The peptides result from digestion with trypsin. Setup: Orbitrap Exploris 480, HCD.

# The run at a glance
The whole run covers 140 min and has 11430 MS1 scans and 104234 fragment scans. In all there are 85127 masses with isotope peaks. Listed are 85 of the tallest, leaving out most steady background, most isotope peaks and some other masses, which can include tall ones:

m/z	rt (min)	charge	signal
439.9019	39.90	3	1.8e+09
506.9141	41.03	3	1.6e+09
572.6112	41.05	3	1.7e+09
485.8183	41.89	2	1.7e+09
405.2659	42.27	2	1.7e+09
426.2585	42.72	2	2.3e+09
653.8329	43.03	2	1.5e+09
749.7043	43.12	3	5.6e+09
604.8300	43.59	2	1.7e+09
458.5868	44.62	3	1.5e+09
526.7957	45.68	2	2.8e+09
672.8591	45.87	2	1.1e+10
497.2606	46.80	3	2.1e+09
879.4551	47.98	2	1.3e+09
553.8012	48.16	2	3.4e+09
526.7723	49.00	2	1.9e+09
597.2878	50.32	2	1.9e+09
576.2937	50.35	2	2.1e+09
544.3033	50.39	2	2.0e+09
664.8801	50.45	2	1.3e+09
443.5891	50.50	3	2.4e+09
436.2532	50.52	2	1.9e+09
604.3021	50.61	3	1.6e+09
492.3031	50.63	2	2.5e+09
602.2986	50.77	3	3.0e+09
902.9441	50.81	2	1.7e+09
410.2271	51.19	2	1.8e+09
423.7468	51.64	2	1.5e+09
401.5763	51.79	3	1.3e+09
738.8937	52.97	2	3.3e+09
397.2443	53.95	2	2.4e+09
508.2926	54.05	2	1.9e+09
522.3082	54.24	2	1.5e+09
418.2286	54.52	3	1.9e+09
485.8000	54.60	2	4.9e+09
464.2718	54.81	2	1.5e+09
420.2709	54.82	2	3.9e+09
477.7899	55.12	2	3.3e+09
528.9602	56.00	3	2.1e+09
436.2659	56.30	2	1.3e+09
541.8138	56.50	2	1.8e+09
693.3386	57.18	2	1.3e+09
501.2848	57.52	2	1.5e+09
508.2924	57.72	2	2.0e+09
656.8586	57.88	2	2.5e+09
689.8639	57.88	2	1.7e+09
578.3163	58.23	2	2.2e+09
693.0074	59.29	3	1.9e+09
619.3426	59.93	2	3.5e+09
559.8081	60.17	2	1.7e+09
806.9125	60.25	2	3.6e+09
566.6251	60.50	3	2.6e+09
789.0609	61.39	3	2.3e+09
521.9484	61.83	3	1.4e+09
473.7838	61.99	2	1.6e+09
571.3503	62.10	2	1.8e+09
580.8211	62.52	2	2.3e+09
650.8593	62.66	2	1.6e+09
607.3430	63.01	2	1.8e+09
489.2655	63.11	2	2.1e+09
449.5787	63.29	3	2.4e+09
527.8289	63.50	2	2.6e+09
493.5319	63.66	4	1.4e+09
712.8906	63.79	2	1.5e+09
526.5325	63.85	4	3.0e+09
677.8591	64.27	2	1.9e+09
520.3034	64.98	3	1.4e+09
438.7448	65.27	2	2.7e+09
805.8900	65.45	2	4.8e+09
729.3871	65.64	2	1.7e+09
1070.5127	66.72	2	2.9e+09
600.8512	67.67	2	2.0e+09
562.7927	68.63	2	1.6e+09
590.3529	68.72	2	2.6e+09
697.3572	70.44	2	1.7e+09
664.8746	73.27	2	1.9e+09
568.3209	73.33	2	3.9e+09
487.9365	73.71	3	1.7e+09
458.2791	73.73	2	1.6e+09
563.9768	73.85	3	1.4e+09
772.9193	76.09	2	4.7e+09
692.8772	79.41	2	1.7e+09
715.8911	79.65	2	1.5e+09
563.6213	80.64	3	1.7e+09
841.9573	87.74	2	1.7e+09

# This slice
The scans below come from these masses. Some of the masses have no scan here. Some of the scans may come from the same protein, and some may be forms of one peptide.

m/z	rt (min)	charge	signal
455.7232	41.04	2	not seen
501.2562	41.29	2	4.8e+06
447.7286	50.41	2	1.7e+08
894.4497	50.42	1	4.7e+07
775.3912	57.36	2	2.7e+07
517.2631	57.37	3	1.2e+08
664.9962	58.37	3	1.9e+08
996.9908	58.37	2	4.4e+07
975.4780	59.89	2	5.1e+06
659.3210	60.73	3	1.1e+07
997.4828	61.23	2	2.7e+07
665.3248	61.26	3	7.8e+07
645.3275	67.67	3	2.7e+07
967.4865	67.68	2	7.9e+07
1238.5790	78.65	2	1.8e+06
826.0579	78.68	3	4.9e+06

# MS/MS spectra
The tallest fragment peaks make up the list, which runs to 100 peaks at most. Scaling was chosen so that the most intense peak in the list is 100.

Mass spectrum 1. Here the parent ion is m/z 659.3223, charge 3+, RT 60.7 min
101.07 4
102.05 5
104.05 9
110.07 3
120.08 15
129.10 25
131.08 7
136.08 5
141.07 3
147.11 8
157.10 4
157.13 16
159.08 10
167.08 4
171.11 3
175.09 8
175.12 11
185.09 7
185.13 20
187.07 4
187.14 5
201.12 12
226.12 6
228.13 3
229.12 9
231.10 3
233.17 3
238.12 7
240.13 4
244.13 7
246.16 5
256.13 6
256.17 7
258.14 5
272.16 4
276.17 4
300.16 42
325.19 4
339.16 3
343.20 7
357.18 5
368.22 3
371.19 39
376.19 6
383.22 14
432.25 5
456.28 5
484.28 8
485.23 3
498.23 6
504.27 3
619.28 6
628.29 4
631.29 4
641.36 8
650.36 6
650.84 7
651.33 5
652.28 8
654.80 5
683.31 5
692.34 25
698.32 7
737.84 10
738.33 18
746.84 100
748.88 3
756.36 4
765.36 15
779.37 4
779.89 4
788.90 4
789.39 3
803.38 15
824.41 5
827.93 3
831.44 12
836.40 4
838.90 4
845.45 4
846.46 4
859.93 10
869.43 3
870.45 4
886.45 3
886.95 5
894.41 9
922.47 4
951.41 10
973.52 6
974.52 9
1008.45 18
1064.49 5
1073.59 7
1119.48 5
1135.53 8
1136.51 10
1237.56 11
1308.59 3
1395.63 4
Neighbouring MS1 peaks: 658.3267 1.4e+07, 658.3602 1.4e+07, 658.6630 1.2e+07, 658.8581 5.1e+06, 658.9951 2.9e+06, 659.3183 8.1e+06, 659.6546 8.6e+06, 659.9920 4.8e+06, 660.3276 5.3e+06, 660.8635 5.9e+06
Peak annotations: 175.12 [y1 +R], 246.16 [y2 +A], 383.22 [y3 +H], 652.28 [y6 +N(-nh3)GD], 765.36 [y7 +L], 894.41 [y8 +E], 1008.45 [y9 +N], 1136.51 [y10 +Q], 1237.56 [y11 +T], 619.28 [y11++], 1308.59 [y12 +A], 654.80 [y12++], 1395.63 [y13 +S], 698.32 [y13++], 746.84 [y14++ +P], 803.38 [y15++ +L], 838.90 [y16++ +A], 187.07 [b2 +AD], 300.16 [b3 +I], 371.19 [b4 +A], 484.28 [b5 +L], 1119.48 [y10-NH3], 737.84 [y14-H2O++], 738.33 [y14-NH3++], 159.08 [a2], 272.16 [a3], 343.20 [a4], 456.28 [a5], 157.10 [int(PS-CO)], 157.13 [int(IA-CO)], 167.08 [int(PS-H2O)], 185.09 [int(PS)], 185.13 [int(IA)], 201.12 [int(DI-CO)], 229.12 [int(DI)], 238.12 [int(PSA-H2O)], 256.13 [int(PSA)], 339.16 [int(NEL-H2O)], 357.18 [int(NEL)], 101.07 [imm. Q], 102.05 [imm. E], 110.07 [imm. H]
Peptide call: ADIALPSATQNELN(-nh3)GDHAR [medium, 70%]
Protein: Glutamate dehydrogenase (DWX27_17635, A0A3E4IKB4, Bacteroides intestinalis), if the peptide is right

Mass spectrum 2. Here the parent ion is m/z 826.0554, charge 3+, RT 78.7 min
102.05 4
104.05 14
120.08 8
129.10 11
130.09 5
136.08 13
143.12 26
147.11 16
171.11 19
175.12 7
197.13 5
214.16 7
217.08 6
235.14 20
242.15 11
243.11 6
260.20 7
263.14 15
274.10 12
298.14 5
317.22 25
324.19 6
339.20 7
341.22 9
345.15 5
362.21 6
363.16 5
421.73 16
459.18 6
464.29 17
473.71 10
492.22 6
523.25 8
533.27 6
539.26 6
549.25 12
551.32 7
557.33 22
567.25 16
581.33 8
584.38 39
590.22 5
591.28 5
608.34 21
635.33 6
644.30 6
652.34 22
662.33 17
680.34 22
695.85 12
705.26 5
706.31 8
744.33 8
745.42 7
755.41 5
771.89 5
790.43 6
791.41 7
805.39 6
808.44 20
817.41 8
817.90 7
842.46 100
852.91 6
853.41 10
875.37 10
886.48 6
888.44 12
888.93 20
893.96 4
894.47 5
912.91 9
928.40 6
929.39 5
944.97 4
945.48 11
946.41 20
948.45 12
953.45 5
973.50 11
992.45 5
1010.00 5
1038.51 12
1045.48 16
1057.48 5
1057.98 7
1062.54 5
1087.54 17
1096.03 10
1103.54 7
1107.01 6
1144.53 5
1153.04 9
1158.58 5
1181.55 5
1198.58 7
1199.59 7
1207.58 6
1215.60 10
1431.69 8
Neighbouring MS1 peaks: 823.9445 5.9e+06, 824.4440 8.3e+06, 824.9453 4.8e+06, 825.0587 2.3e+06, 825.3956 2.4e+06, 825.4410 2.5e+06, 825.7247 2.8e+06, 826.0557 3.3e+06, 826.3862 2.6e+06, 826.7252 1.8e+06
Peak annotations: 147.11 [y1 +K], 260.20 [y2 +I], 557.33 [y5 +PEA], 745.42 [y7 +ST], 842.46 [y8 +P], 421.73 [y8++], 973.50 [y9 +M], 1087.54 [y10 +N], 1158.58 [y11 +A], 1215.60 [y12 +G], 1431.69 [y14 +SE], 242.15 [b2 +QL], 341.22 [b3 +V], 744.33 [b7], 875.37 [b8 +M], 946.41 [b9 +A], 1045.48 [b10 +V], 129.10 [y1-H2O], 130.09 [y1-NH3], 1198.58 [y12-NH3], 324.19 [b3-NH3], 928.40 [b9-H2O], 929.39 [b9-NH3], 214.16 [a2], 243.11 [int(GAN)], 274.10 [int(SEG)], 298.14 [int(PEA)], 102.05 [imm. E], 104.05 [imm. M], 1199.59 [y12-NH3 isotope]
Peptide call: QLVAN(deam)GC(cam)MAVSEGANMPSTPEAIK [fairly high, 95%]
Protein: Glutamate dehydrogenase (DWX27_17635, A0A3E4IKB4, Bacteroides intestinalis)

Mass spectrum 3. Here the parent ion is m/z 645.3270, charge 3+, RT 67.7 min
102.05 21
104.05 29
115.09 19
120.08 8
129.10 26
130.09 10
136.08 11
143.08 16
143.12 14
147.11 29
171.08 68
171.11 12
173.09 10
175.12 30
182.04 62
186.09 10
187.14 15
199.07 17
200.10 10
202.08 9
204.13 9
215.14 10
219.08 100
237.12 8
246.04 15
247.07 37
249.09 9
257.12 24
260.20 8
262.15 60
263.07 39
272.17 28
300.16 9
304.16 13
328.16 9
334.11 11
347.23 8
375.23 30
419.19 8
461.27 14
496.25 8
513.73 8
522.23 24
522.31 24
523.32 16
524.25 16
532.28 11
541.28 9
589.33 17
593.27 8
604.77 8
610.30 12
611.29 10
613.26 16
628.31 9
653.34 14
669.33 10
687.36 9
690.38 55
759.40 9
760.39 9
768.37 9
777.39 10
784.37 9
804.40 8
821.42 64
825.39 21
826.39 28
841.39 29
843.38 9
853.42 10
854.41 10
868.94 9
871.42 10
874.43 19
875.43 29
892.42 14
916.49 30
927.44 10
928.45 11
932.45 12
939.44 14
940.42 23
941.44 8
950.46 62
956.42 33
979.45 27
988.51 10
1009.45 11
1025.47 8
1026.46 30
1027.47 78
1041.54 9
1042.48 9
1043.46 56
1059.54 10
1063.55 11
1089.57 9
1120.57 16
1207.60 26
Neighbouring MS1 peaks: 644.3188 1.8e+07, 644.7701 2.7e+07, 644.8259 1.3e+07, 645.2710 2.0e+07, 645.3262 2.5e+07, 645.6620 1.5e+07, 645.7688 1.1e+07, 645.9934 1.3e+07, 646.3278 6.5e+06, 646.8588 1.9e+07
Peak annotations: 147.11 [y1 +K], 260.20 [y2 +I], 347.23 [y3 +S], 461.27 [y4 +N], 589.33 [y5 +Q], 690.38 [y6 +T], 821.42 [y7 +M], 950.46 [y8 +E], 1063.55 [y9 +L], 532.28 [y9++], 1120.57 [y10 +G], 1207.60 [y11 +S], 143.08 [b2 +AA], 257.12 [b3 +N], 328.16 [b4 +A], 541.28 [b7 +GGV], 628.31 [b8 +S], 871.42 [b11 +VSG], 129.10 [y1-H2O], 130.09 [y1-NH3], 804.40 [y7-NH3], 932.45 [y8-H2O], 524.25 [b7-NH3], 610.30 [b8-H2O], 611.29 [b8-NH3], 853.42 [b11-H2O], 854.41 [b11-NH3], 115.09 [a2], 186.09 [int(AGG)], 102.05 [imm. E], 104.05 [imm. M]
Peptide call: AANAGGVSVSGLEMTQNSIK [high, 99%]
Protein: Glutamate dehydrogenase (DWX27_17635, A0A3E4IKB4, Bacteroides intestinalis)
Apparently also in the isolation window: DM(ox)SNGDMFLSR/2 at m/z 644.77, with 175.12 [y1], 262.15 [y2], 263.07 [b2], 375.23 [y3], 522.31 [y4], 653.34 [y5], 768.37 [y6], 825.39 [y7], 939.44 [y8], 1026.46 [y9]

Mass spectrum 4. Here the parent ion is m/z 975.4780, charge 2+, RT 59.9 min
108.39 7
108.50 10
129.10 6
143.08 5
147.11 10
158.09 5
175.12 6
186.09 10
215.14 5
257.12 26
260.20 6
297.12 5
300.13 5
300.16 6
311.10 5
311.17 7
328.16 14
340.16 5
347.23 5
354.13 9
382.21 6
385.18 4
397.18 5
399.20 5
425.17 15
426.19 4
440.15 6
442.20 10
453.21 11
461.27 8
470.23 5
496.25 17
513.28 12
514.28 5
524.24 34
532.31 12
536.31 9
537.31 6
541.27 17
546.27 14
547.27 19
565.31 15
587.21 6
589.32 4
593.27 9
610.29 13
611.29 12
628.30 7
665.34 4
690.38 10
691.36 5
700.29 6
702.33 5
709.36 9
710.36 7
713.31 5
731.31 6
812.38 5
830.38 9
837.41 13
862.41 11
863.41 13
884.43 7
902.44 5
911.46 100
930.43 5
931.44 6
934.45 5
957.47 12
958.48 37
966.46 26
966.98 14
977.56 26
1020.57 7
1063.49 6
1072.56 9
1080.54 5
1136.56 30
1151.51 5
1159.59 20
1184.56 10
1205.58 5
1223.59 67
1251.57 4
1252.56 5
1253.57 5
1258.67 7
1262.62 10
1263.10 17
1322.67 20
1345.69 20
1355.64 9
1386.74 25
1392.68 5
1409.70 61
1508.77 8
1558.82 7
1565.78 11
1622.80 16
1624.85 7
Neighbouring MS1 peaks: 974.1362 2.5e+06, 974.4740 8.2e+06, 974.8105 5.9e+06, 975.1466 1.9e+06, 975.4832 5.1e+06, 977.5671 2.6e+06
Relative to scan 3, the neutral mass is about 15.98 Da heavier. The peaks in common include scan 3's b7, b8, y1, y2, y3, y4, y5 and y6. Moved by the same mass: that scan's y7 to 837.41, y8 to 966.46, y10 to 1136.56, y11 to 1223.59.
Peak annotations: 147.11 [y1 +K], 260.20 [y2 +I], 347.23 [y3 +S], 461.27 [y4 +N], 589.32 [y5 +Q], 690.38 [y6 +T], 837.41 [y7 +M(ox)], 966.46 [y8 +E], 1136.56 [y10 +GL], 1223.59 [y11 +S], 1322.67 [y12 +V], 1409.70 [y13 +S], 1508.77 [y14 +V], 1565.78 [y15 +G], 1622.80 [y16 +G], 143.08 [b2 +AA], 257.12 [b3 +N], 328.16 [b4 +A], 385.18 [b5 +G], 442.20 [b6 +G], 541.27 [b7 +V], 628.30 [b8 +S], 129.10 [y1-H2O], 1072.56 [y10-CH4SO], 1159.59 [y11-CH4SO], 1205.58 [y11-H2O], 1258.67 [y12-CH4SO], 1345.69 [y13-CH4SO], 1392.68 [y13-NH3], 931.44 [y19-NH3++], 524.24 [b7-NH3], 610.29 [b8-H2O], 611.29 [b8-NH3], 709.36 [b9-H2O], 710.36 [b9-NH3], 513.28 [a7], 966.98 [precursor-NH3++], 158.09 [int(AN-CO)], 186.09 [int(AN)], 300.13 [int(NAGG)]
Peptide call: AANAGGVSVSGLEM(ox)TQNSIK [fairly high, 90%]
Protein: Glutamate dehydrogenase (DWX27_17635, A0A3E4IKB4, Bacteroides intestinalis)

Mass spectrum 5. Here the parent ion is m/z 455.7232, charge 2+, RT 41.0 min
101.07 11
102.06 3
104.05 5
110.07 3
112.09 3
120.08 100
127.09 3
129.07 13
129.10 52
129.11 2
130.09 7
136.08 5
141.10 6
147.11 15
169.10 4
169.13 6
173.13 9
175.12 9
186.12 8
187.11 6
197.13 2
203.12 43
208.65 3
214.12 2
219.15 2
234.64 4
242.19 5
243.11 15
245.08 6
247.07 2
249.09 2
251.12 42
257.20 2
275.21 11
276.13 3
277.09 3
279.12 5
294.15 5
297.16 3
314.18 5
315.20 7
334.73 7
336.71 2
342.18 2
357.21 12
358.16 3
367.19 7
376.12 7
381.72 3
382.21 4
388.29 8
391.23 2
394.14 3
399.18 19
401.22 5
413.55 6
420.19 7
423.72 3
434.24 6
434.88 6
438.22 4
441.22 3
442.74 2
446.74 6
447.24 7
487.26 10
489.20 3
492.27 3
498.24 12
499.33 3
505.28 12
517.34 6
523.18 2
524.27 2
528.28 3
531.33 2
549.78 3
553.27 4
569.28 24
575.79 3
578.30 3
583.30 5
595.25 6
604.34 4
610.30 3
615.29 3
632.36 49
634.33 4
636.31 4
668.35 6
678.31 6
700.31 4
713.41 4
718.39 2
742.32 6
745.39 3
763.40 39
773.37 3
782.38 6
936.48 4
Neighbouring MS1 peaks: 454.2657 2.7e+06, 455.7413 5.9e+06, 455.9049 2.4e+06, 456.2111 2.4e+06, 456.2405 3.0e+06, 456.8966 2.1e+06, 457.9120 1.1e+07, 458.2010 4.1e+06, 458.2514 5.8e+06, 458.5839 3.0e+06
Peak annotations: 147.11 [y1 +K], 294.15 [y2 +M(ox)], 441.22 [y3 +F], 498.24 [y4 +G], 569.28 [y5 +A], 668.35 [y6 +V], 782.38 [y7 +N], 129.07 [b2 +GA], 243.11 [b3 +N], 342.18 [b4 +V], 129.10 [y1-H2O], 130.09 [y1-NH3], 434.24 [y4-CH4SO], 505.28 [y5-CH4SO], 604.34 [y6-CH4SO], 718.39 [y7-CH4SO], 101.07 [a2], 314.18 [a4], 276.13 [int(AGF)], 104.05 [imm. M], 120.08 [imm. F]
Peptide call: GANVAGFM(ox)K [fairly high, 90%]
Protein: Glutamate dehydrogenase (DWX27_17635, A0A3E4IKB4, Bacteroides intestinalis)
Apparently also in the isolation window: FMDEIKK/2 at m/z 455.74, with 275.21 [y2], 279.12 [b2], 388.29 [y3], 394.14 [b3], 517.34 [y4], 523.18 [b4], 632.36 [y5], 763.40 [y6]

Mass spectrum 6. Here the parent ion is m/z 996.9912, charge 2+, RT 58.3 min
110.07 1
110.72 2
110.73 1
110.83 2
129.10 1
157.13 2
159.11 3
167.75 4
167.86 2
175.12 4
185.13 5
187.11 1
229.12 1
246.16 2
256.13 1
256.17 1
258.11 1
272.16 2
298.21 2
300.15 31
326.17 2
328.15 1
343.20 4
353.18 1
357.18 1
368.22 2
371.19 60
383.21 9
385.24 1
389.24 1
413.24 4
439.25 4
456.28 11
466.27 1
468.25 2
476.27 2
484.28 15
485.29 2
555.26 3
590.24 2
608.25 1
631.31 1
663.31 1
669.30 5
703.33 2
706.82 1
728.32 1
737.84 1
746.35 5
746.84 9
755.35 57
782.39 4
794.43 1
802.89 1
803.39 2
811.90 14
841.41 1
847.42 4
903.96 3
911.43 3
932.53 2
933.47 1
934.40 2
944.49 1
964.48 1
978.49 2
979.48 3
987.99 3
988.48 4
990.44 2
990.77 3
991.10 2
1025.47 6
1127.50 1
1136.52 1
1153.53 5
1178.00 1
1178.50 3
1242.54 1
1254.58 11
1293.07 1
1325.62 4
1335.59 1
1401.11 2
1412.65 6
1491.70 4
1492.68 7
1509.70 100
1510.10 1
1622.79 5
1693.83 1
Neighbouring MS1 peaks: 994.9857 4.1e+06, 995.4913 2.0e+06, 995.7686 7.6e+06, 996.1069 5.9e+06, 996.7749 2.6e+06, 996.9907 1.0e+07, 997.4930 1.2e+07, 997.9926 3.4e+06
Peak annotations: 175.12 [y1 +R], 246.16 [y2 +A], 383.21 [y3 +H], 555.26 [y5 +GD], 669.30 [y6 +N], 782.39 [y7 +L], 911.43 [y8 +E], 1025.47 [y9 +N], 1153.53 [y10 +Q], 1254.58 [y11 +T], 1325.62 [y12 +A], 663.31 [y12++], 1412.65 [y13 +S], 706.82 [y13++], 1509.70 [y14 +P], 755.35 [y14++], 1622.79 [y15 +L], 811.90 [y15++], 1693.83 [y16 +A], 847.42 [y16++], 903.96 [y17++ +I], 300.15 [b3 +ADI], 371.19 [b4 +A], 484.28 [b5 +L], 1491.70 [y14-H2O], 1492.68 [y14-NH3], 746.35 [y14-H2O++], 746.84 [y14-NH3++], 802.89 [y15-H2O++], 803.39 [y15-NH3++], 353.18 [b4-H2O], 466.27 [b5-H2O], 272.16 [a3], 343.20 [a4], 456.28 [a5], 987.99 [precursor-H2O++], 988.48 [precursor-NH3++], 157.13 [int(IA-CO)], 185.13 [int(IA)], 229.12 [int(DI)], 256.13 [int(PSA)], 298.21 [int(IAL)], 357.18 [int(NEL)], 413.24 [int(DIAL)], 110.07 [imm. H]
Peptide call: ADIALPSATQNELNGDHAR [high, 99%]
Protein: Glutamate dehydrogenase (DWX27_17635, A0A3E4IKB4, Bacteroides intestinalis)

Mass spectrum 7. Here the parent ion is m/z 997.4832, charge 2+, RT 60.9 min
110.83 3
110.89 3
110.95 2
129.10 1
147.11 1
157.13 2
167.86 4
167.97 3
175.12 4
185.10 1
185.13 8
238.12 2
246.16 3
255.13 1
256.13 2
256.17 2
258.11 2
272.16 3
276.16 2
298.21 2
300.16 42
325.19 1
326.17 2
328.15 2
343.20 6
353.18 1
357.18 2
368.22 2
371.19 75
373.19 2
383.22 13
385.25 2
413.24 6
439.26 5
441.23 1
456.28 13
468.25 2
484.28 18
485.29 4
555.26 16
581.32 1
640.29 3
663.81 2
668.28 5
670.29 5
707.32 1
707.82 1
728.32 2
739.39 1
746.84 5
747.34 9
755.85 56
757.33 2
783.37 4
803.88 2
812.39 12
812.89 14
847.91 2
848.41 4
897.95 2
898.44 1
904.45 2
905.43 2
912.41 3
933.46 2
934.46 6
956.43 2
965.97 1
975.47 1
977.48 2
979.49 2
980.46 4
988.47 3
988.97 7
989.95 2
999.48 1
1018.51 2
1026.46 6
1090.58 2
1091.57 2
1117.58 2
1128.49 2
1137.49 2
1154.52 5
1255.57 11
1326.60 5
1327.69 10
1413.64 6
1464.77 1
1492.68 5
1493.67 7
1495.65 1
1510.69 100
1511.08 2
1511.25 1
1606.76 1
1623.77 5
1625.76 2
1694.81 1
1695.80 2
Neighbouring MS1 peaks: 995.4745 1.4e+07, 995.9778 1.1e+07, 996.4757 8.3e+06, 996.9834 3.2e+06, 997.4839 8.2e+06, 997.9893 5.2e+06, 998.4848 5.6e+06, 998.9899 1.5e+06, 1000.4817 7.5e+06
Relative to scan 6, this peptide measures about 0.98 Da heavier. The peaks in common include scan 6's b3, b4, b5, y1, y2, y3 and y5. Moved by the same mass: scan 6's y6 to 670.29, y7 to 783.37, y8 to 912.41, y9 to 1026.46, y10 to 1154.52.
Peak annotations: 175.12 [y1 +R], 246.16 [y2 +A], 383.22 [y3 +H], 555.26 [y5 +GD], 670.29 [y6 +N(deam)], 783.37 [y7 +L], 912.41 [y8 +E], 1026.46 [y9 +N], 1154.52 [y10 +Q], 1255.57 [y11 +T], 1326.60 [y12 +A], 663.81 [y12++], 1413.64 [y13 +S], 707.32 [y13++], 1510.69 [y14 +P], 755.85 [y14++], 1623.77 [y15 +L], 812.39 [y15++], 1694.81 [y16 +A], 847.91 [y16++], 904.45 [y17++ +I], 300.16 [b3 +ADI], 371.19 [b4 +A], 484.28 [b5 +L], 581.32 [b6 +P], 739.39 [b8 +SA], 1137.49 [y10-NH3], 1492.68 [y14-H2O], 1493.67 [y14-NH3], 746.84 [y14-H2O++], 747.34 [y14-NH3++], 803.88 [y15-NH3++], 353.18 [b4-H2O], 272.16 [a3], 343.20 [a4], 456.28 [a5], 988.47 [precursor-H2O++], 988.97 [precursor-NH3++], 157.13 [int(IA-CO)], 185.13 [int(IA)], 238.12 [int(PSA-H2O)], 256.13 [int(PSA)], 298.21 [int(IAL)], 357.18 [int(NEL)], 413.24 [int(DIAL)], 707.82 [y13++ isotope], 812.89 [y15++ isotope], 848.41 [y16++ isotope], 1695.80 [y16 isotope]
Peptide call: ADIALPSATQNELN(deam)GDHAR [high, 99%]
Protein: Glutamate dehydrogenase (DWX27_17635, A0A3E4IKB4, Bacteroides intestinalis)

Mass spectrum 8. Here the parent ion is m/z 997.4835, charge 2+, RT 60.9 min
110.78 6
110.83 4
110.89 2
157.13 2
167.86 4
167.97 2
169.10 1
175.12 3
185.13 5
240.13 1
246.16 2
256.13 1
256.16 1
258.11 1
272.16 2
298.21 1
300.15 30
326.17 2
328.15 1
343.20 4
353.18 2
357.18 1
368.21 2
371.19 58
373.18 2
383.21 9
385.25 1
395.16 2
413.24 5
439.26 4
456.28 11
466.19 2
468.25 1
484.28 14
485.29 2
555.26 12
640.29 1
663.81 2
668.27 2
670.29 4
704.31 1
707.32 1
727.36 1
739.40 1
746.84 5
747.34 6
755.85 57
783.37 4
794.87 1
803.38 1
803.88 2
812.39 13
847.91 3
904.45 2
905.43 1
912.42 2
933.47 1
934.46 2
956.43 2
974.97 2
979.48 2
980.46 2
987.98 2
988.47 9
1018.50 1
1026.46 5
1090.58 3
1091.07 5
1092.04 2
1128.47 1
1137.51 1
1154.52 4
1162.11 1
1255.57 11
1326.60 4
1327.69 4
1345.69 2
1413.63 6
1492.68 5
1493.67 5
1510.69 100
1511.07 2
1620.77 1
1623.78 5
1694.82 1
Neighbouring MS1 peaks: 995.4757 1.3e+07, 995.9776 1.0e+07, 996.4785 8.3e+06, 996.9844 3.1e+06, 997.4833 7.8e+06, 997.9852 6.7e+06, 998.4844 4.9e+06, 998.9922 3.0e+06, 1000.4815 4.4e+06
The same precursor as scan 7 and at about the same time. Shared peaks include scan 7's y13, y13++, y14, y14++, y15, y15++, y16++ and y17++.
Peak annotations: 175.12 [y1 +R], 246.16 [y2 +A], 383.21 [y3 +H], 555.26 [y5 +GD], 670.29 [y6 +N(deam)], 783.37 [y7 +L], 912.42 [y8 +E], 1026.46 [y9 +N], 1154.52 [y10 +Q], 1255.57 [y11 +T], 1326.60 [y12 +A], 663.81 [y12++], 1413.63 [y13 +S], 707.32 [y13++], 1510.69 [y14 +P], 755.85 [y14++], 1623.78 [y15 +L], 812.39 [y15++], 847.91 [y16++ +A], 904.45 [y17++ +I], 300.15 [b3 +ADI], 371.19 [b4 +A], 484.28 [b5 +L], 739.40 [b8 +PSA], 1492.68 [y14-H2O], 1493.67 [y14-NH3], 746.84 [y14-H2O++], 747.34 [y14-NH3++], 803.38 [y15-H2O++], 353.18 [b4-H2O], 272.16 [a3], 343.20 [a4], 456.28 [a5], 988.47 [precursor-H2O++], 157.13 [int(IA-CO)], 185.13 [int(IA)], 256.13 [int(PSA)], 298.21 [int(IAL)], 357.18 [int(NEL)], 413.24 [int(DIAL)], 803.88 [y15-H2O++ isotope]
Peptide call: ADIALPSATQNELN(deam)GDHAR [high, 99%]
Protein: Glutamate dehydrogenase (DWX27_17635, A0A3E4IKB4, Bacteroides intestinalis)

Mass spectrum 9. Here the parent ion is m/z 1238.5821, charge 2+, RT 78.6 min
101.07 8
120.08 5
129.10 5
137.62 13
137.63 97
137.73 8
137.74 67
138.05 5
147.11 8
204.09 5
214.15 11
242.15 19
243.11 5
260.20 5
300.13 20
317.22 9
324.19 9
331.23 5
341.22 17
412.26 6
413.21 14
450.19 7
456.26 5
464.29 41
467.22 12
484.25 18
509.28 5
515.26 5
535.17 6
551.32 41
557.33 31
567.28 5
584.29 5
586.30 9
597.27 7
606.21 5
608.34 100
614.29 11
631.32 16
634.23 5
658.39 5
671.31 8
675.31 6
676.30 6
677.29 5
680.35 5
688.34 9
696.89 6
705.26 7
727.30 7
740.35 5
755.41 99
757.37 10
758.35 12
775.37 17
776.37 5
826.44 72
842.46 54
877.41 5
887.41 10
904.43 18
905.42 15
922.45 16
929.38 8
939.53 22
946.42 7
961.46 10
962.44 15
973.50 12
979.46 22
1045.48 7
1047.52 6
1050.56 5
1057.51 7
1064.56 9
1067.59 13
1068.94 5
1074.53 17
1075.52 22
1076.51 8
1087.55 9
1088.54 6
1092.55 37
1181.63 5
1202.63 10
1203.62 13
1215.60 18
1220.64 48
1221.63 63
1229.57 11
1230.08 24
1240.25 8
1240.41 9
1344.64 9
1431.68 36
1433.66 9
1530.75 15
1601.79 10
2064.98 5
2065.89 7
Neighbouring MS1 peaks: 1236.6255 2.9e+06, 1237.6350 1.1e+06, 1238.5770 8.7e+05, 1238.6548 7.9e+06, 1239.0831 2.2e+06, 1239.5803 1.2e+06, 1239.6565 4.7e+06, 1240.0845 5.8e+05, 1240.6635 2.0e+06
Same neutral mass as scan 2, in a different charge state and at about the same time. The peaks in common include that scan's y1, y2, y5, y8, y9, y10, y12 and y14.
Peak annotations: 147.11 [y1 +K], 260.20 [y2 +I], 331.23 [y3 +A], 557.33 [y5 +PE], 658.39 [y6 +T], 842.46 [y8 +PS], 973.50 [y9 +M], 1087.55 [y10 +N], 1215.60 [y12 +GA], 1344.64 [y13 +E], 1431.68 [y14 +S], 1530.75 [y15 +V], 1601.79 [y16 +A], 242.15 [b2 +QL], 341.22 [b3 +V], 412.26 [b4 +A], 946.42 [b9], 1045.48 [b10 +V], 129.10 [y1-H2O], 757.37 [y15-NH3++], 324.19 [b3-NH3], 509.28 [b5-H2O], 567.28 [b6-NH3], 727.30 [b7-NH3], 929.38 [b9-NH3], 101.07 [a1], 214.15 [a2], 1229.57 [precursor-H2O++], 1230.08 [precursor-NH3++], 243.11 [int(GAN)]
Peptide call: QLVAN(deam)GC(cam)MAVSEGANMPSTPEAIK [high, 98%]
Protein: Glutamate dehydrogenase (DWX27_17635, A0A3E4IKB4, Bacteroides intestinalis)

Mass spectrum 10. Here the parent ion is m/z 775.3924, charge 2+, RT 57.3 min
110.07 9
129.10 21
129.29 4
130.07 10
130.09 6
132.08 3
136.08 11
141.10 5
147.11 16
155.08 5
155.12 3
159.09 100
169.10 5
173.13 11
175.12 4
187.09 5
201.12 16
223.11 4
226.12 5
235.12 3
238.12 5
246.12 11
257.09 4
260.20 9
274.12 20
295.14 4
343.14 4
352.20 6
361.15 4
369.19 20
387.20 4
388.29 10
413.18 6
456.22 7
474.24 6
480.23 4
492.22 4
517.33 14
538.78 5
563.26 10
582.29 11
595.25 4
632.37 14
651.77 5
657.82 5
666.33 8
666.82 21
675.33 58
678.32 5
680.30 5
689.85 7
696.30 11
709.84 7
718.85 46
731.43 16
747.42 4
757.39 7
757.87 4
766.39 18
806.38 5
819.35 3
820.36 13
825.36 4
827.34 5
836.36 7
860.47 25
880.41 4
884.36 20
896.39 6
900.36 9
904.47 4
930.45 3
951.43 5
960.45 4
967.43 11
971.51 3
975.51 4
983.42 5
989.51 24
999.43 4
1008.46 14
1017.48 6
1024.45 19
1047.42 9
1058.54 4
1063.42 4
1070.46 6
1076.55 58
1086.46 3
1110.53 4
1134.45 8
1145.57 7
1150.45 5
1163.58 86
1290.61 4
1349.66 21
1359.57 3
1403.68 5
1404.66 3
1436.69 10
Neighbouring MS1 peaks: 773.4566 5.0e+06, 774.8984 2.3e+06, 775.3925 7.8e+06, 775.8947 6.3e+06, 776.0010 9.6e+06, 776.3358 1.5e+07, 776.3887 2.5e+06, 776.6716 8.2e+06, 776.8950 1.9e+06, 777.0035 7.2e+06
Peak annotations: 147.11 [y1 +K], 260.20 [y2 +L], 388.29 [y3 +K], 517.33 [y4 +E], 731.43 [y6 +VD], 860.47 [y7 +E], 989.51 [y8 +E], 1076.55 [y9 +S], 538.78 [y9++], 1163.58 [y10 +S], 582.29 [y10++], 1349.66 [y11 +W], 675.33 [y11++], 1436.69 [y12 +S], 718.85 [y12++], 201.12 [b2 +LS], 387.20 [b3 +W], 474.24 [b4 +S], 819.35 [b7 +SEE], 129.10 [y1-H2O], 130.09 [y1-NH3], 971.51 [y8-H2O], 1058.54 [y9-H2O], 1145.57 [y10-H2O], 666.33 [y11-H2O++], 666.82 [y11-NH3++], 709.84 [y12-H2O++], 369.19 [b3-H2O], 456.22 [b4-H2O], 173.13 [a2], 766.39 [precursor-H2O++], 246.12 [int(SW-CO)], 274.12 [int(SW)], 343.14 [int(SWS-H2O)], 361.15 [int(SWS)], 159.09 [imm. W]
Peptide call: LSWSSEEVDEKLK [high, 99%]
Protein: Glutamate dehydrogenase (DWX27_17635, A0A3E4IKB4, Bacteroides intestinalis)
Apparently also in the isolation window: TLHPDNM(ox)AAGPASYGMTDTM(ox)GR/3 at m/z 776.00, with 175.12 [y1], 352.20 [b3], 480.23 [y4], 595.25 [y5], 678.32 [b6], 696.30 [y6], 825.36 [b7], 827.34 [y7], 884.36 [y8], 896.39 [b8], 967.43 [b9], 1024.45 [b10], 1047.42 [y9], 1134.45 [y10], 1359.57 [y13]

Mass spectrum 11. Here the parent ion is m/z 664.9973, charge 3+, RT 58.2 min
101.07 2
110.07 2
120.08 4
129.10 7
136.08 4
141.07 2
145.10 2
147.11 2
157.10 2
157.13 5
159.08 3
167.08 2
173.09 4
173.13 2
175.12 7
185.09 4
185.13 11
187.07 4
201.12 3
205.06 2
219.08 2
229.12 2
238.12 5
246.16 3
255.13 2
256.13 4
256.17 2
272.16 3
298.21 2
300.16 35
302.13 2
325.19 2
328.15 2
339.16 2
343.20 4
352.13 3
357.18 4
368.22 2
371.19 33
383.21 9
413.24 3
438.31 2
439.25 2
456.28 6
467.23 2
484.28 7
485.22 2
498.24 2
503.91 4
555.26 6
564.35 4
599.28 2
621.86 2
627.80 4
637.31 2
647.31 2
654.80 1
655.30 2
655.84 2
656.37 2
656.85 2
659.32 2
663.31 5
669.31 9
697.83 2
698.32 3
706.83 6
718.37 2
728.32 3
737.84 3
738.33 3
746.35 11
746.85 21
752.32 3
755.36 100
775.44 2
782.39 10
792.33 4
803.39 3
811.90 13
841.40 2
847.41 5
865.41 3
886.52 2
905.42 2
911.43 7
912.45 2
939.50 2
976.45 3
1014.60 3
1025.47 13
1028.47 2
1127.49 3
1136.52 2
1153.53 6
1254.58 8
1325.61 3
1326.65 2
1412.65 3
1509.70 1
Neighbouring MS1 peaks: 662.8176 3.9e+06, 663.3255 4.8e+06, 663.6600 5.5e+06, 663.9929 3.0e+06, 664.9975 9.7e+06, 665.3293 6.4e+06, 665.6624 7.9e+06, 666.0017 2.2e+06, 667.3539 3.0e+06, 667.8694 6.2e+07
Same neutral mass as scan 6, at another charge and at about the same time. Shared peaks include scan 6's y12, y12++, y13, y13++, y14, y14++, y15++ and y16++.
Peak annotations: 175.12 [y1 +R], 246.16 [y2 +A], 383.21 [y3 +H], 498.24 [y4 +D], 555.26 [y5 +G], 669.31 [y6 +N], 782.39 [y7 +L], 911.43 [y8 +E], 1025.47 [y9 +N], 1153.53 [y10 +Q], 1254.58 [y11 +T], 627.80 [y11++], 1325.61 [y12 +A], 663.31 [y12++], 1412.65 [y13 +S], 706.83 [y13++], 1509.70 [y14 +P], 755.36 [y14++], 811.90 [y15++ +L], 847.41 [y16++ +A], 187.07 [b2 +AD], 300.16 [b3 +I], 371.19 [b4 +A], 484.28 [b5 +L], 1136.52 [y10-NH3], 654.80 [y12-NH3++], 697.83 [y13-H2O++], 698.32 [y13-NH3++], 746.35 [y14-H2O++], 746.85 [y14-NH3++], 865.41 [b17-H2O++], 159.08 [a2], 272.16 [a3], 343.20 [a4], 456.28 [a5], 659.32 [precursor-NH3+++], 145.10 [int(AT-CO)], 157.10 [int(PS-CO)], 157.13 [int(IA-CO)], 167.08 [int(PS-H2O)], 173.09 [int(AT)], 185.09 [int(PS)], 185.13 [int(IA)], 201.12 [int(DI-CO)], 229.12 [int(DI)], 238.12 [int(PSA-H2O)], 256.13 [int(PSA)], 298.21 [int(IAL)], 339.16 [int(NEL-H2O)], 357.18 [int(NEL)], 413.24 [int(DIAL)], 599.28 [int(PSATQN)], 101.07 [imm. Q], 110.07 [imm. H], 655.30 [y12-NH3++ isotope]
Peptide call: ADIALPSATQNELNGDHAR [high, 99%]
Protein: Glutamate dehydrogenase (DWX27_17635, A0A3E4IKB4, Bacteroides intestinalis)

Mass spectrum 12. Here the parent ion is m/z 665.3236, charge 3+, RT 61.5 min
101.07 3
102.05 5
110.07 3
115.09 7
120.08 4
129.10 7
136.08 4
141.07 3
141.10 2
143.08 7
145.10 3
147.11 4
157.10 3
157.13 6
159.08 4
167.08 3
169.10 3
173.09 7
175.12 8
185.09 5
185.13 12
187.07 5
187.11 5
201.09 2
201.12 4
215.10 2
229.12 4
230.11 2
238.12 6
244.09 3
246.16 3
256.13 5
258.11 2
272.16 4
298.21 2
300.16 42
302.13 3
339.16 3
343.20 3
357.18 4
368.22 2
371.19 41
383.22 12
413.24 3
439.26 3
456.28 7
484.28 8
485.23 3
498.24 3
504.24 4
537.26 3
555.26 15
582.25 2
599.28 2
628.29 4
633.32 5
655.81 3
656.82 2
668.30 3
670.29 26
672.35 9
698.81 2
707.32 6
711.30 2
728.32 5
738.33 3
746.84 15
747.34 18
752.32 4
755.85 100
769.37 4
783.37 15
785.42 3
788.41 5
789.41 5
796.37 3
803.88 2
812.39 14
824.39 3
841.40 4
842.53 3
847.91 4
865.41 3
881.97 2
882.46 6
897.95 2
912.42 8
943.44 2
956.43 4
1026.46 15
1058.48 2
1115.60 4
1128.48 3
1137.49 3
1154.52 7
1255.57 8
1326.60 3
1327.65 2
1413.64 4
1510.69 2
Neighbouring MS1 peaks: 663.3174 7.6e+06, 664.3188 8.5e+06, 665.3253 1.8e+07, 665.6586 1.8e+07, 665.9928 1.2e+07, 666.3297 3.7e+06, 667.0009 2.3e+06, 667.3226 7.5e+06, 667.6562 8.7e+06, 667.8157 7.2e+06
The same neutral mass as scan 7, in a different charge state. The peaks in common include scan 7's y11, y12, y13, y13++, y14, y14++, y15++ and y16++.
Peak annotations: 175.12 [y1 +R], 246.16 [y2 +A], 383.22 [y3 +H], 498.24 [y4 +D], 555.26 [y5 +G], 670.29 [y6 +N(deam)], 783.37 [y7 +L], 912.42 [y8 +E], 1026.46 [y9 +N], 1154.52 [y10 +Q], 1255.57 [y11 +T], 628.29 [y11++], 1326.60 [y12 +A], 1413.64 [y13 +S], 707.32 [y13++], 1510.69 [y14 +P], 755.85 [y14++], 812.39 [y15++ +L], 847.91 [y16++ +A], 187.07 [b2 +AD], 300.16 [b3 +I], 371.19 [b4 +A], 484.28 [b5 +L], 1137.49 [y10-NH3], 698.81 [y13-NH3++], 746.84 [y14-H2O++], 747.34 [y14-NH3++], 803.88 [y15-NH3++], 159.08 [a2], 272.16 [a3], 343.20 [a4], 456.28 [a5], 145.10 [int(AT-CO)], 157.10 [int(PS-CO)], 157.13 [int(IA-CO)], 167.08 [int(PS-H2O)], 173.09 [int(AT)], 185.09 [int(PS)], 185.13 [int(IA)], 201.12 [int(DI-CO)], 229.12 [int(DI)], 230.11 [int(TQ)], 238.12 [int(PSA-H2O)], 244.09 [int(NE)], 256.13 [int(PSA)], 298.21 [int(IAL)], 339.16 [int(NEL-H2O)], 357.18 [int(NEL)], 413.24 [int(DIAL)], 599.28 [int(PSATQN)], 101.07 [imm. Q], 102.05 [imm. E], 110.07 [imm. H]
Peptide call: ADIALPSATQNELN(deam)GDHAR [high, 99%]
Protein: Glutamate dehydrogenase (DWX27_17635, A0A3E4IKB4, Bacteroides intestinalis)

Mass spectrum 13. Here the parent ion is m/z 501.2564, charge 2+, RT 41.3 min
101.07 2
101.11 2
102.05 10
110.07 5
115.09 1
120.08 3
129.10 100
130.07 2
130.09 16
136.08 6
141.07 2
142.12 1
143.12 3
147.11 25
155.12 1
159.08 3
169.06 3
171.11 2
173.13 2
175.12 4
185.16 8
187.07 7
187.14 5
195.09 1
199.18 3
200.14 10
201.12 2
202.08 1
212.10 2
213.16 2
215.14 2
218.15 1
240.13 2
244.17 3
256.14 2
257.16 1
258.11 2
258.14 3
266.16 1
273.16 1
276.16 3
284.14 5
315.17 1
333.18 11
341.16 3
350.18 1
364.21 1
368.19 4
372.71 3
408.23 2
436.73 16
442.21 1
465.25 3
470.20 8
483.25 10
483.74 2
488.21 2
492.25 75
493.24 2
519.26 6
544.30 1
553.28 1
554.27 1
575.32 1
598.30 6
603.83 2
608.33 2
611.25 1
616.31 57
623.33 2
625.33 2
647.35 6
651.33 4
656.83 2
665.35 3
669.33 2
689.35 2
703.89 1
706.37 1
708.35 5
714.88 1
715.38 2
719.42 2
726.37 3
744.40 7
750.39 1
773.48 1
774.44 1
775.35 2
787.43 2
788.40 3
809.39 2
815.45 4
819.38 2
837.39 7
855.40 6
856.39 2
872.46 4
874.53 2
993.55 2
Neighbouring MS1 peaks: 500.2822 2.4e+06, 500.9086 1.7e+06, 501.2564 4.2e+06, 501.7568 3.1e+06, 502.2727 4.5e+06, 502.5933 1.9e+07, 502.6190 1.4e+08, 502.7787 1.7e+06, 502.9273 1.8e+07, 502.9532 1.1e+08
Peak annotations: 147.11 [y1 +K], 276.16 [y2 +E], 333.18 [y3 +G], 519.26 [y4 +W], 616.31 [y5 +P], 744.40 [y6 +K], 372.71 [y6++], 815.45 [y7 +A], 408.23 [y7++], 872.46 [y8 +G], 436.73 [y8++], 187.07 [b2 +EG], 258.11 [b3 +A], 483.25 [b5 +KP], 669.33 [b6 +W], 855.40 [b8 +GE], 129.10 [y1-H2O], 130.09 [y1-NH3], 258.14 [y2-H2O], 315.17 [y3-H2O], 598.30 [y5-H2O], 169.06 [b2-H2O], 368.19 [b4-H2O], 465.25 [b5-H2O], 651.33 [b6-H2O], 708.35 [b7-H2O], 837.39 [b8-H2O], 102.05 [a1], 159.08 [a2], 492.25 [precursor-H2O++], 200.14 [int(AK)], 256.14 [int(PW-CO)], 257.16 [int(GAK)], 284.14 [int(PW)], 341.16 [int(PWG)], 470.20 [int(PWGE)], 101.11 [imm. K]
Peptide call: EGAKPWGEK [high, 99%]
Protein: Glutamate dehydrogenase (DWX27_17635, A0A3E4IKB4, Bacteroides intestinalis)

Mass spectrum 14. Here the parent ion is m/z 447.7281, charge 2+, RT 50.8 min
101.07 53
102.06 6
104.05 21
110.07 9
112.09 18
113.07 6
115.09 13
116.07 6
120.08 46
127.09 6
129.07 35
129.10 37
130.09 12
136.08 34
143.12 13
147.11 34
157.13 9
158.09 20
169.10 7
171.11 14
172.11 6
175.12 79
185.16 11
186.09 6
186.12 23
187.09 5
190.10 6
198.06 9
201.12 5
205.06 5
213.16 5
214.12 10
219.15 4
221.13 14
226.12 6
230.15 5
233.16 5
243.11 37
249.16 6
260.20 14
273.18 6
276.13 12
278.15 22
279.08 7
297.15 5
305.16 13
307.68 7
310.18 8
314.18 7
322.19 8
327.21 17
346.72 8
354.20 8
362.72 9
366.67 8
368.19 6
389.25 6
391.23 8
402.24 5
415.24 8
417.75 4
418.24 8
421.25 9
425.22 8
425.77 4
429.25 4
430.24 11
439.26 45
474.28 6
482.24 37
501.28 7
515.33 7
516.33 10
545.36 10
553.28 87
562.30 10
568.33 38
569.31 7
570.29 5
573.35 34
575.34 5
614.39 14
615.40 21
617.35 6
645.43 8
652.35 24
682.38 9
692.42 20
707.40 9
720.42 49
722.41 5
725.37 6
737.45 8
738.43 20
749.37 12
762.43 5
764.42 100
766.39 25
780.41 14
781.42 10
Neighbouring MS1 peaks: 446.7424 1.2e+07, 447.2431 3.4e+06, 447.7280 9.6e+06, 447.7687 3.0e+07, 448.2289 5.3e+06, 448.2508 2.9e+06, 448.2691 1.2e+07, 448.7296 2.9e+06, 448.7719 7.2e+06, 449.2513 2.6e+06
Against scan 5, the neutral mass is about 15.99 Da lighter. The peaks in common include that scan's b2, b3 and y1. Shifted by that mass: that scan's y2 to 278.15, y3 to 425.22, y4 to 482.24, y5 to 553.28, y6 to 652.35.
Peak annotations: 147.11 [y1 +K], 278.15 [y2 +M], 425.22 [y3 +F], 482.24 [y4 +G], 553.28 [y5 +A], 652.35 [y6 +V], 766.39 [y7 +N], 129.07 [b2 +GA], 243.11 [b3 +N], 129.10 [y1-H2O], 130.09 [y1-NH3], 749.37 [y7-NH3], 101.07 [a2], 276.13 [int(AGF)], 104.05 [imm. M], 120.08 [imm. F]
Peptide call: GANVAGFMK [high, 99%]
Protein: Glutamate dehydrogenase (DWX27_17635, A0A3E4IKB4, Bacteroides intestinalis)
Apparently also in the isolation window: IGRFVFR/2 at m/z 447.77, with 171.11 [b2], 175.12 [y1], 322.19 [y2], 327.21 [b3], 421.25 [y3], 474.28 [b4], 568.33 [y4], 573.35 [b5], 720.42 [b6]

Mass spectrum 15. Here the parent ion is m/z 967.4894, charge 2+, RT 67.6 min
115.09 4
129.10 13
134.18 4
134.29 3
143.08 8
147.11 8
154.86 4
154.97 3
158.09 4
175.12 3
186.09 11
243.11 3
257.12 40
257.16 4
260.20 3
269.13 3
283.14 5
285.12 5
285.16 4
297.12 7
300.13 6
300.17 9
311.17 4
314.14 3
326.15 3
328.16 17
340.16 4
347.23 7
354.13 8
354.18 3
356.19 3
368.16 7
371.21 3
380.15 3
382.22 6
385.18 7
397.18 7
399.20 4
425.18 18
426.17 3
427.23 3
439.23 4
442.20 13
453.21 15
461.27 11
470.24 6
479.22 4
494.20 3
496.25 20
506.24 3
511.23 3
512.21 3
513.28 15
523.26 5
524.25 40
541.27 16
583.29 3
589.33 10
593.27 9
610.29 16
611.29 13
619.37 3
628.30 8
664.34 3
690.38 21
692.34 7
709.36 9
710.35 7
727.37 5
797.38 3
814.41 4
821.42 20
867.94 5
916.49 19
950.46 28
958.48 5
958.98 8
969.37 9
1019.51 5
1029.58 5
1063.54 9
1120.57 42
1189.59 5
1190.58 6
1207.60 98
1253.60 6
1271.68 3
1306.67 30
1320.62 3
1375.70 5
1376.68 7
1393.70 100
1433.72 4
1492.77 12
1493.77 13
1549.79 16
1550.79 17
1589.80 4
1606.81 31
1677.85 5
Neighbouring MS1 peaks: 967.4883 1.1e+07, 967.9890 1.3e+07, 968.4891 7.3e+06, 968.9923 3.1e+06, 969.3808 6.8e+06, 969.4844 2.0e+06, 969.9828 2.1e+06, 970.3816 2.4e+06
The same neutral mass as scan 3, in a different charge state and at about the same time. The peaks in common include that scan's y4, y5, y6, y7, y8, y9, y10 and y11.
Peak annotations: 147.11 [y1 +K], 260.20 [y2 +I], 347.23 [y3 +S], 461.27 [y4 +N], 589.33 [y5 +Q], 690.38 [y6 +T], 821.42 [y7 +M], 950.46 [y8 +E], 1063.54 [y9 +L], 1120.57 [y10 +G], 1207.60 [y11 +S], 1306.67 [y12 +V], 1393.70 [y13 +S], 1492.77 [y14 +V], 1549.79 [y15 +G], 1606.81 [y16 +G], 1677.85 [y17 +A], 143.08 [b2 +AA], 257.12 [b3 +N], 328.16 [b4 +A], 385.18 [b5 +G], 442.20 [b6 +G], 541.27 [b7 +V], 628.30 [b8 +S], 727.37 [b9 +V], 814.41 [b10 +S], 129.10 [y1-H2O], 1189.59 [y11-H2O], 1375.70 [y13-H2O], 1376.68 [y13-NH3], 1589.80 [y16-NH3], 368.16 [b5-NH3], 425.18 [b6-NH3], 523.26 [b7-H2O], 524.25 [b7-NH3], 610.29 [b8-H2O], 709.36 [b9-H2O], 797.38 [b10-NH3], 115.09 [a2], 300.17 [a4], 513.28 [a7], 958.48 [precursor-H2O++], 158.09 [int(AN-CO)], 186.09 [int(AN)], 243.11 [int(QN)], 285.16 [int(AGGV)], 300.13 [int(NAGG)], 314.14 [int(ANAG)], 958.98 [precursor-H2O++ isotope], 1493.77 [y14 isotope], 1550.79 [y15 isotope]
Peptide call: AANAGGVSVSGLEMTQNSIK [high, 99%]
Protein: Glutamate dehydrogenase (DWX27_17635, A0A3E4IKB4, Bacteroides intestinalis)
Apparently also in the isolation window: SLKGDYNQLPEAPALYR/2 at m/z 968.00, with 175.12 [y1], 916.49 [y8], 1019.51 [b9], 1029.58 [y9], 1271.68 [y11]

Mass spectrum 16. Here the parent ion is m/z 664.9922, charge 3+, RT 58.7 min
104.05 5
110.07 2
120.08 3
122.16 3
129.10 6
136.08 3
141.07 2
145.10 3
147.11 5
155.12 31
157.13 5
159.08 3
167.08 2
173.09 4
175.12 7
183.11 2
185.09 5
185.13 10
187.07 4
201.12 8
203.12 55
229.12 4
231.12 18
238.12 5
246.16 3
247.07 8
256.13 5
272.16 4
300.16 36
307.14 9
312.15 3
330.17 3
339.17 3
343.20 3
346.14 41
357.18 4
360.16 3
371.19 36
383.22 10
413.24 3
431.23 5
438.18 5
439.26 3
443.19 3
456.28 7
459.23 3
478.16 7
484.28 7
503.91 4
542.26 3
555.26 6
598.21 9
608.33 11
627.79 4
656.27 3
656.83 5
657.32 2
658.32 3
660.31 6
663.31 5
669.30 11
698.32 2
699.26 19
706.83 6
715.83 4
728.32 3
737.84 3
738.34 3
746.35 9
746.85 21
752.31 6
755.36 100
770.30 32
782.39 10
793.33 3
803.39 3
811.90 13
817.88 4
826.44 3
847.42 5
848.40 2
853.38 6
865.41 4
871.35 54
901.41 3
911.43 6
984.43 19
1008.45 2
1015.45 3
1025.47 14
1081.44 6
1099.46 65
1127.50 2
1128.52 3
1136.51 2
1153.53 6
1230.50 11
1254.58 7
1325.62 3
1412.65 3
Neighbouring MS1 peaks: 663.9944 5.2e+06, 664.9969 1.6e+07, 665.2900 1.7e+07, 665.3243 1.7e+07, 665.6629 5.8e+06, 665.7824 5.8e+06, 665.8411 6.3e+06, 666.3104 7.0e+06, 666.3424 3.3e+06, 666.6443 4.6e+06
Same neutral mass as scan 6, at another charge and at about the same time. Shared peaks include that scan's y11, y12, y12++, y13, y13++, y14++, y15++ and y16++.
Peak annotations: 175.12 [y1 +R], 246.16 [y2 +A], 383.22 [y3 +H], 555.26 [y5 +GD], 669.30 [y6 +N], 782.39 [y7 +L], 911.43 [y8 +E], 1025.47 [y9 +N], 1153.53 [y10 +Q], 1254.58 [y11 +T], 627.79 [y11++], 1325.62 [y12 +A], 663.31 [y12++], 1412.65 [y13 +S], 706.83 [y13++], 755.36 [y14++ +P], 811.90 [y15++ +L], 847.42 [y16++ +A], 187.07 [b2 +AD], 300.16 [b3 +I], 371.19 [b4 +A], 484.28 [b5 +L], 1008.45 [y9-NH3], 1136.51 [y10-NH3], 698.32 [y13-NH3++], 746.35 [y14-H2O++], 746.85 [y14-NH3++], 865.41 [b17-H2O++], 901.41 [b18-NH3++], 159.08 [a2], 272.16 [a3], 343.20 [a4], 456.28 [a5], 238.12 [int(PSA-H2O)], 256.13 [int(PSA)], 339.17 [int(NEL-H2O)], 357.18 [int(NEL)], 413.24 [int(DIAL)], 110.07 [imm. H]
Peptide call: ADIALPSATQNELNGDHAR [fairly high, 90%]
Protein: Glutamate dehydrogenase (DWX27_17635, A0A3E4IKB4, Bacteroides intestinalis)
Apparently also in the isolation window: VMDLTATC(cam)MC(cam)K/2 at m/z 665.29, with 147.11 [y1], 231.12 [b2], 307.14 [y2], 346.14 [b3], 438.18 [y3], 459.23 [b4], 598.21 [y4], 699.26 [y5], 770.30 [y6], 871.35 [y7], 984.43 [y8], 1099.46 [y9], 1230.50 [y10]

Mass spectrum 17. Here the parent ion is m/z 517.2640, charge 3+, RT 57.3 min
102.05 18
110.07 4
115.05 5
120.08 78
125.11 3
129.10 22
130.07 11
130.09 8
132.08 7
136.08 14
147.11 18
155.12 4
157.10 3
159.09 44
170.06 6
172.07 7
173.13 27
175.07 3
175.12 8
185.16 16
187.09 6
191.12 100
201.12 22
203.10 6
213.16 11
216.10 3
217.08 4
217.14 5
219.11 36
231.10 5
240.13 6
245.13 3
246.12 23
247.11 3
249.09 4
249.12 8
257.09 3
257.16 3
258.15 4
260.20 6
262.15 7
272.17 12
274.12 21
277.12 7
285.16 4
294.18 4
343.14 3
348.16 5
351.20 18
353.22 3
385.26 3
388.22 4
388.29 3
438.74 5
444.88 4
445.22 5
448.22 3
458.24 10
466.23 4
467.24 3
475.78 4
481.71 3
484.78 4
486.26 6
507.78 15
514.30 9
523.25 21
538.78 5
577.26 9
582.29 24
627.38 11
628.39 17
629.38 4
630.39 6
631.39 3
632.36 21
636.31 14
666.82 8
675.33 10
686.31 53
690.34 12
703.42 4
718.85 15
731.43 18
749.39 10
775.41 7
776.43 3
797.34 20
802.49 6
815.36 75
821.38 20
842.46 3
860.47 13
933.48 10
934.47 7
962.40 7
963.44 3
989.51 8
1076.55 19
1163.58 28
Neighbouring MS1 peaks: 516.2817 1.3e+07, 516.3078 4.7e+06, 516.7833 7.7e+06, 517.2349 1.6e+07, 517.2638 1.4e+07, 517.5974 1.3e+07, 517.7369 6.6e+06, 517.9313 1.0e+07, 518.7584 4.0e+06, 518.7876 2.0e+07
Same neutral mass as scan 10, at another charge and at about the same time. The peaks in common include that scan's y7, y8, y9, y9++, y10, y10++, y11++ and y12++.
Peak annotations: 147.11 [y1 +K], 260.20 [y2 +L], 388.29 [y3 +K], 632.36 [y5 +DE], 731.43 [y6 +V], 860.47 [y7 +E], 989.51 [y8 +E], 1076.55 [y9 +S], 538.78 [y9++], 1163.58 [y10 +S], 582.29 [y10++], 675.33 [y11++ +W], 718.85 [y12++ +S], 201.12 [b2 +LS], 129.10 [y1-H2O], 130.09 [y1-NH3], 842.46 [y7-H2O], 486.26 [y8-H2O++], 666.82 [y11-NH3++], 173.13 [a2], 102.05 [imm. E], 159.09 [imm. W]
Peptide call: LSWSSEEVDEKLK [high, 99%]
Protein: Glutamate dehydrogenase (DWX27_17635, A0A3E4IKB4, Bacteroides intestinalis)
Apparently also in the isolation window: AFEYGDGFK/2 at m/z 517.23, with 219.11 [b2], 294.18 [y2], 348.16 [b3], 351.20 [y3], 466.23 [y4], 523.25 [y5], 686.31 [y6], 815.36 [y7]

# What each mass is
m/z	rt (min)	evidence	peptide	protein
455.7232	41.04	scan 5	GANVAGFM(ox)K	Glutamate dehydrogenase (A0A3E4IKB4)
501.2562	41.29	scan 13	EGAKPWGEK	Glutamate dehydrogenase (A0A3E4IKB4)
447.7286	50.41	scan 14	GANVAGFMK	Glutamate dehydrogenase (A0A3E4IKB4)
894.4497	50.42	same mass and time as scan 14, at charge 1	GANVAGFMK	Glutamate dehydrogenase (A0A3E4IKB4)
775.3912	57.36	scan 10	LSWSSEEVDEKLK	Glutamate dehydrogenase (A0A3E4IKB4)
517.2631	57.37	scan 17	LSWSSEEVDEKLK	Glutamate dehydrogenase (A0A3E4IKB4)
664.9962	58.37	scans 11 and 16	ADIALPSATQNELNGDHAR	Glutamate dehydrogenase (A0A3E4IKB4)
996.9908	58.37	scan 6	ADIALPSATQNELNGDHAR	Glutamate dehydrogenase (A0A3E4IKB4)
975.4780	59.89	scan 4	AANAGGVSVSGLEM(ox)TQNSIK	Glutamate dehydrogenase (A0A3E4IKB4)
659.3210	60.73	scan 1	ADIALPSATQNELN(-nh3)GDHAR (uncertain)	Glutamate dehydrogenase (A0A3E4IKB4), if the peptide is right
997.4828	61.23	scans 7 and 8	ADIALPSATQNELN(deam)GDHAR	Glutamate dehydrogenase (A0A3E4IKB4)
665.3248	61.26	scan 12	ADIALPSATQNELN(deam)GDHAR	Glutamate dehydrogenase (A0A3E4IKB4)
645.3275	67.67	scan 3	AANAGGVSVSGLEMTQNSIK	Glutamate dehydrogenase (A0A3E4IKB4)
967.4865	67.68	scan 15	AANAGGVSVSGLEMTQNSIK	Glutamate dehydrogenase (A0A3E4IKB4)
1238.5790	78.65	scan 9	QLVAN(deam)GC(cam)MAVSEGANMPSTPEAIK	Glutamate dehydrogenase (A0A3E4IKB4)
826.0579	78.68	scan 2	QLVAN(deam)GC(cam)MAVSEGANMPSTPEAIK	Glutamate dehydrogenase (A0A3E4IKB4)

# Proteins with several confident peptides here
- Scans 2, 3, 4, 5, 6, 7, 8, 9, 10, 11, 12, 13, 14, 15, 16 and 17: 6 peptides of Glutamate dehydrogenase (DWX27_17635, A0A3E4IKB4, Bacteroides intestinalis). These scans cover residues 303-354, 368-400 and 426-434 of its 445 residues. Scan 1 may belong here too.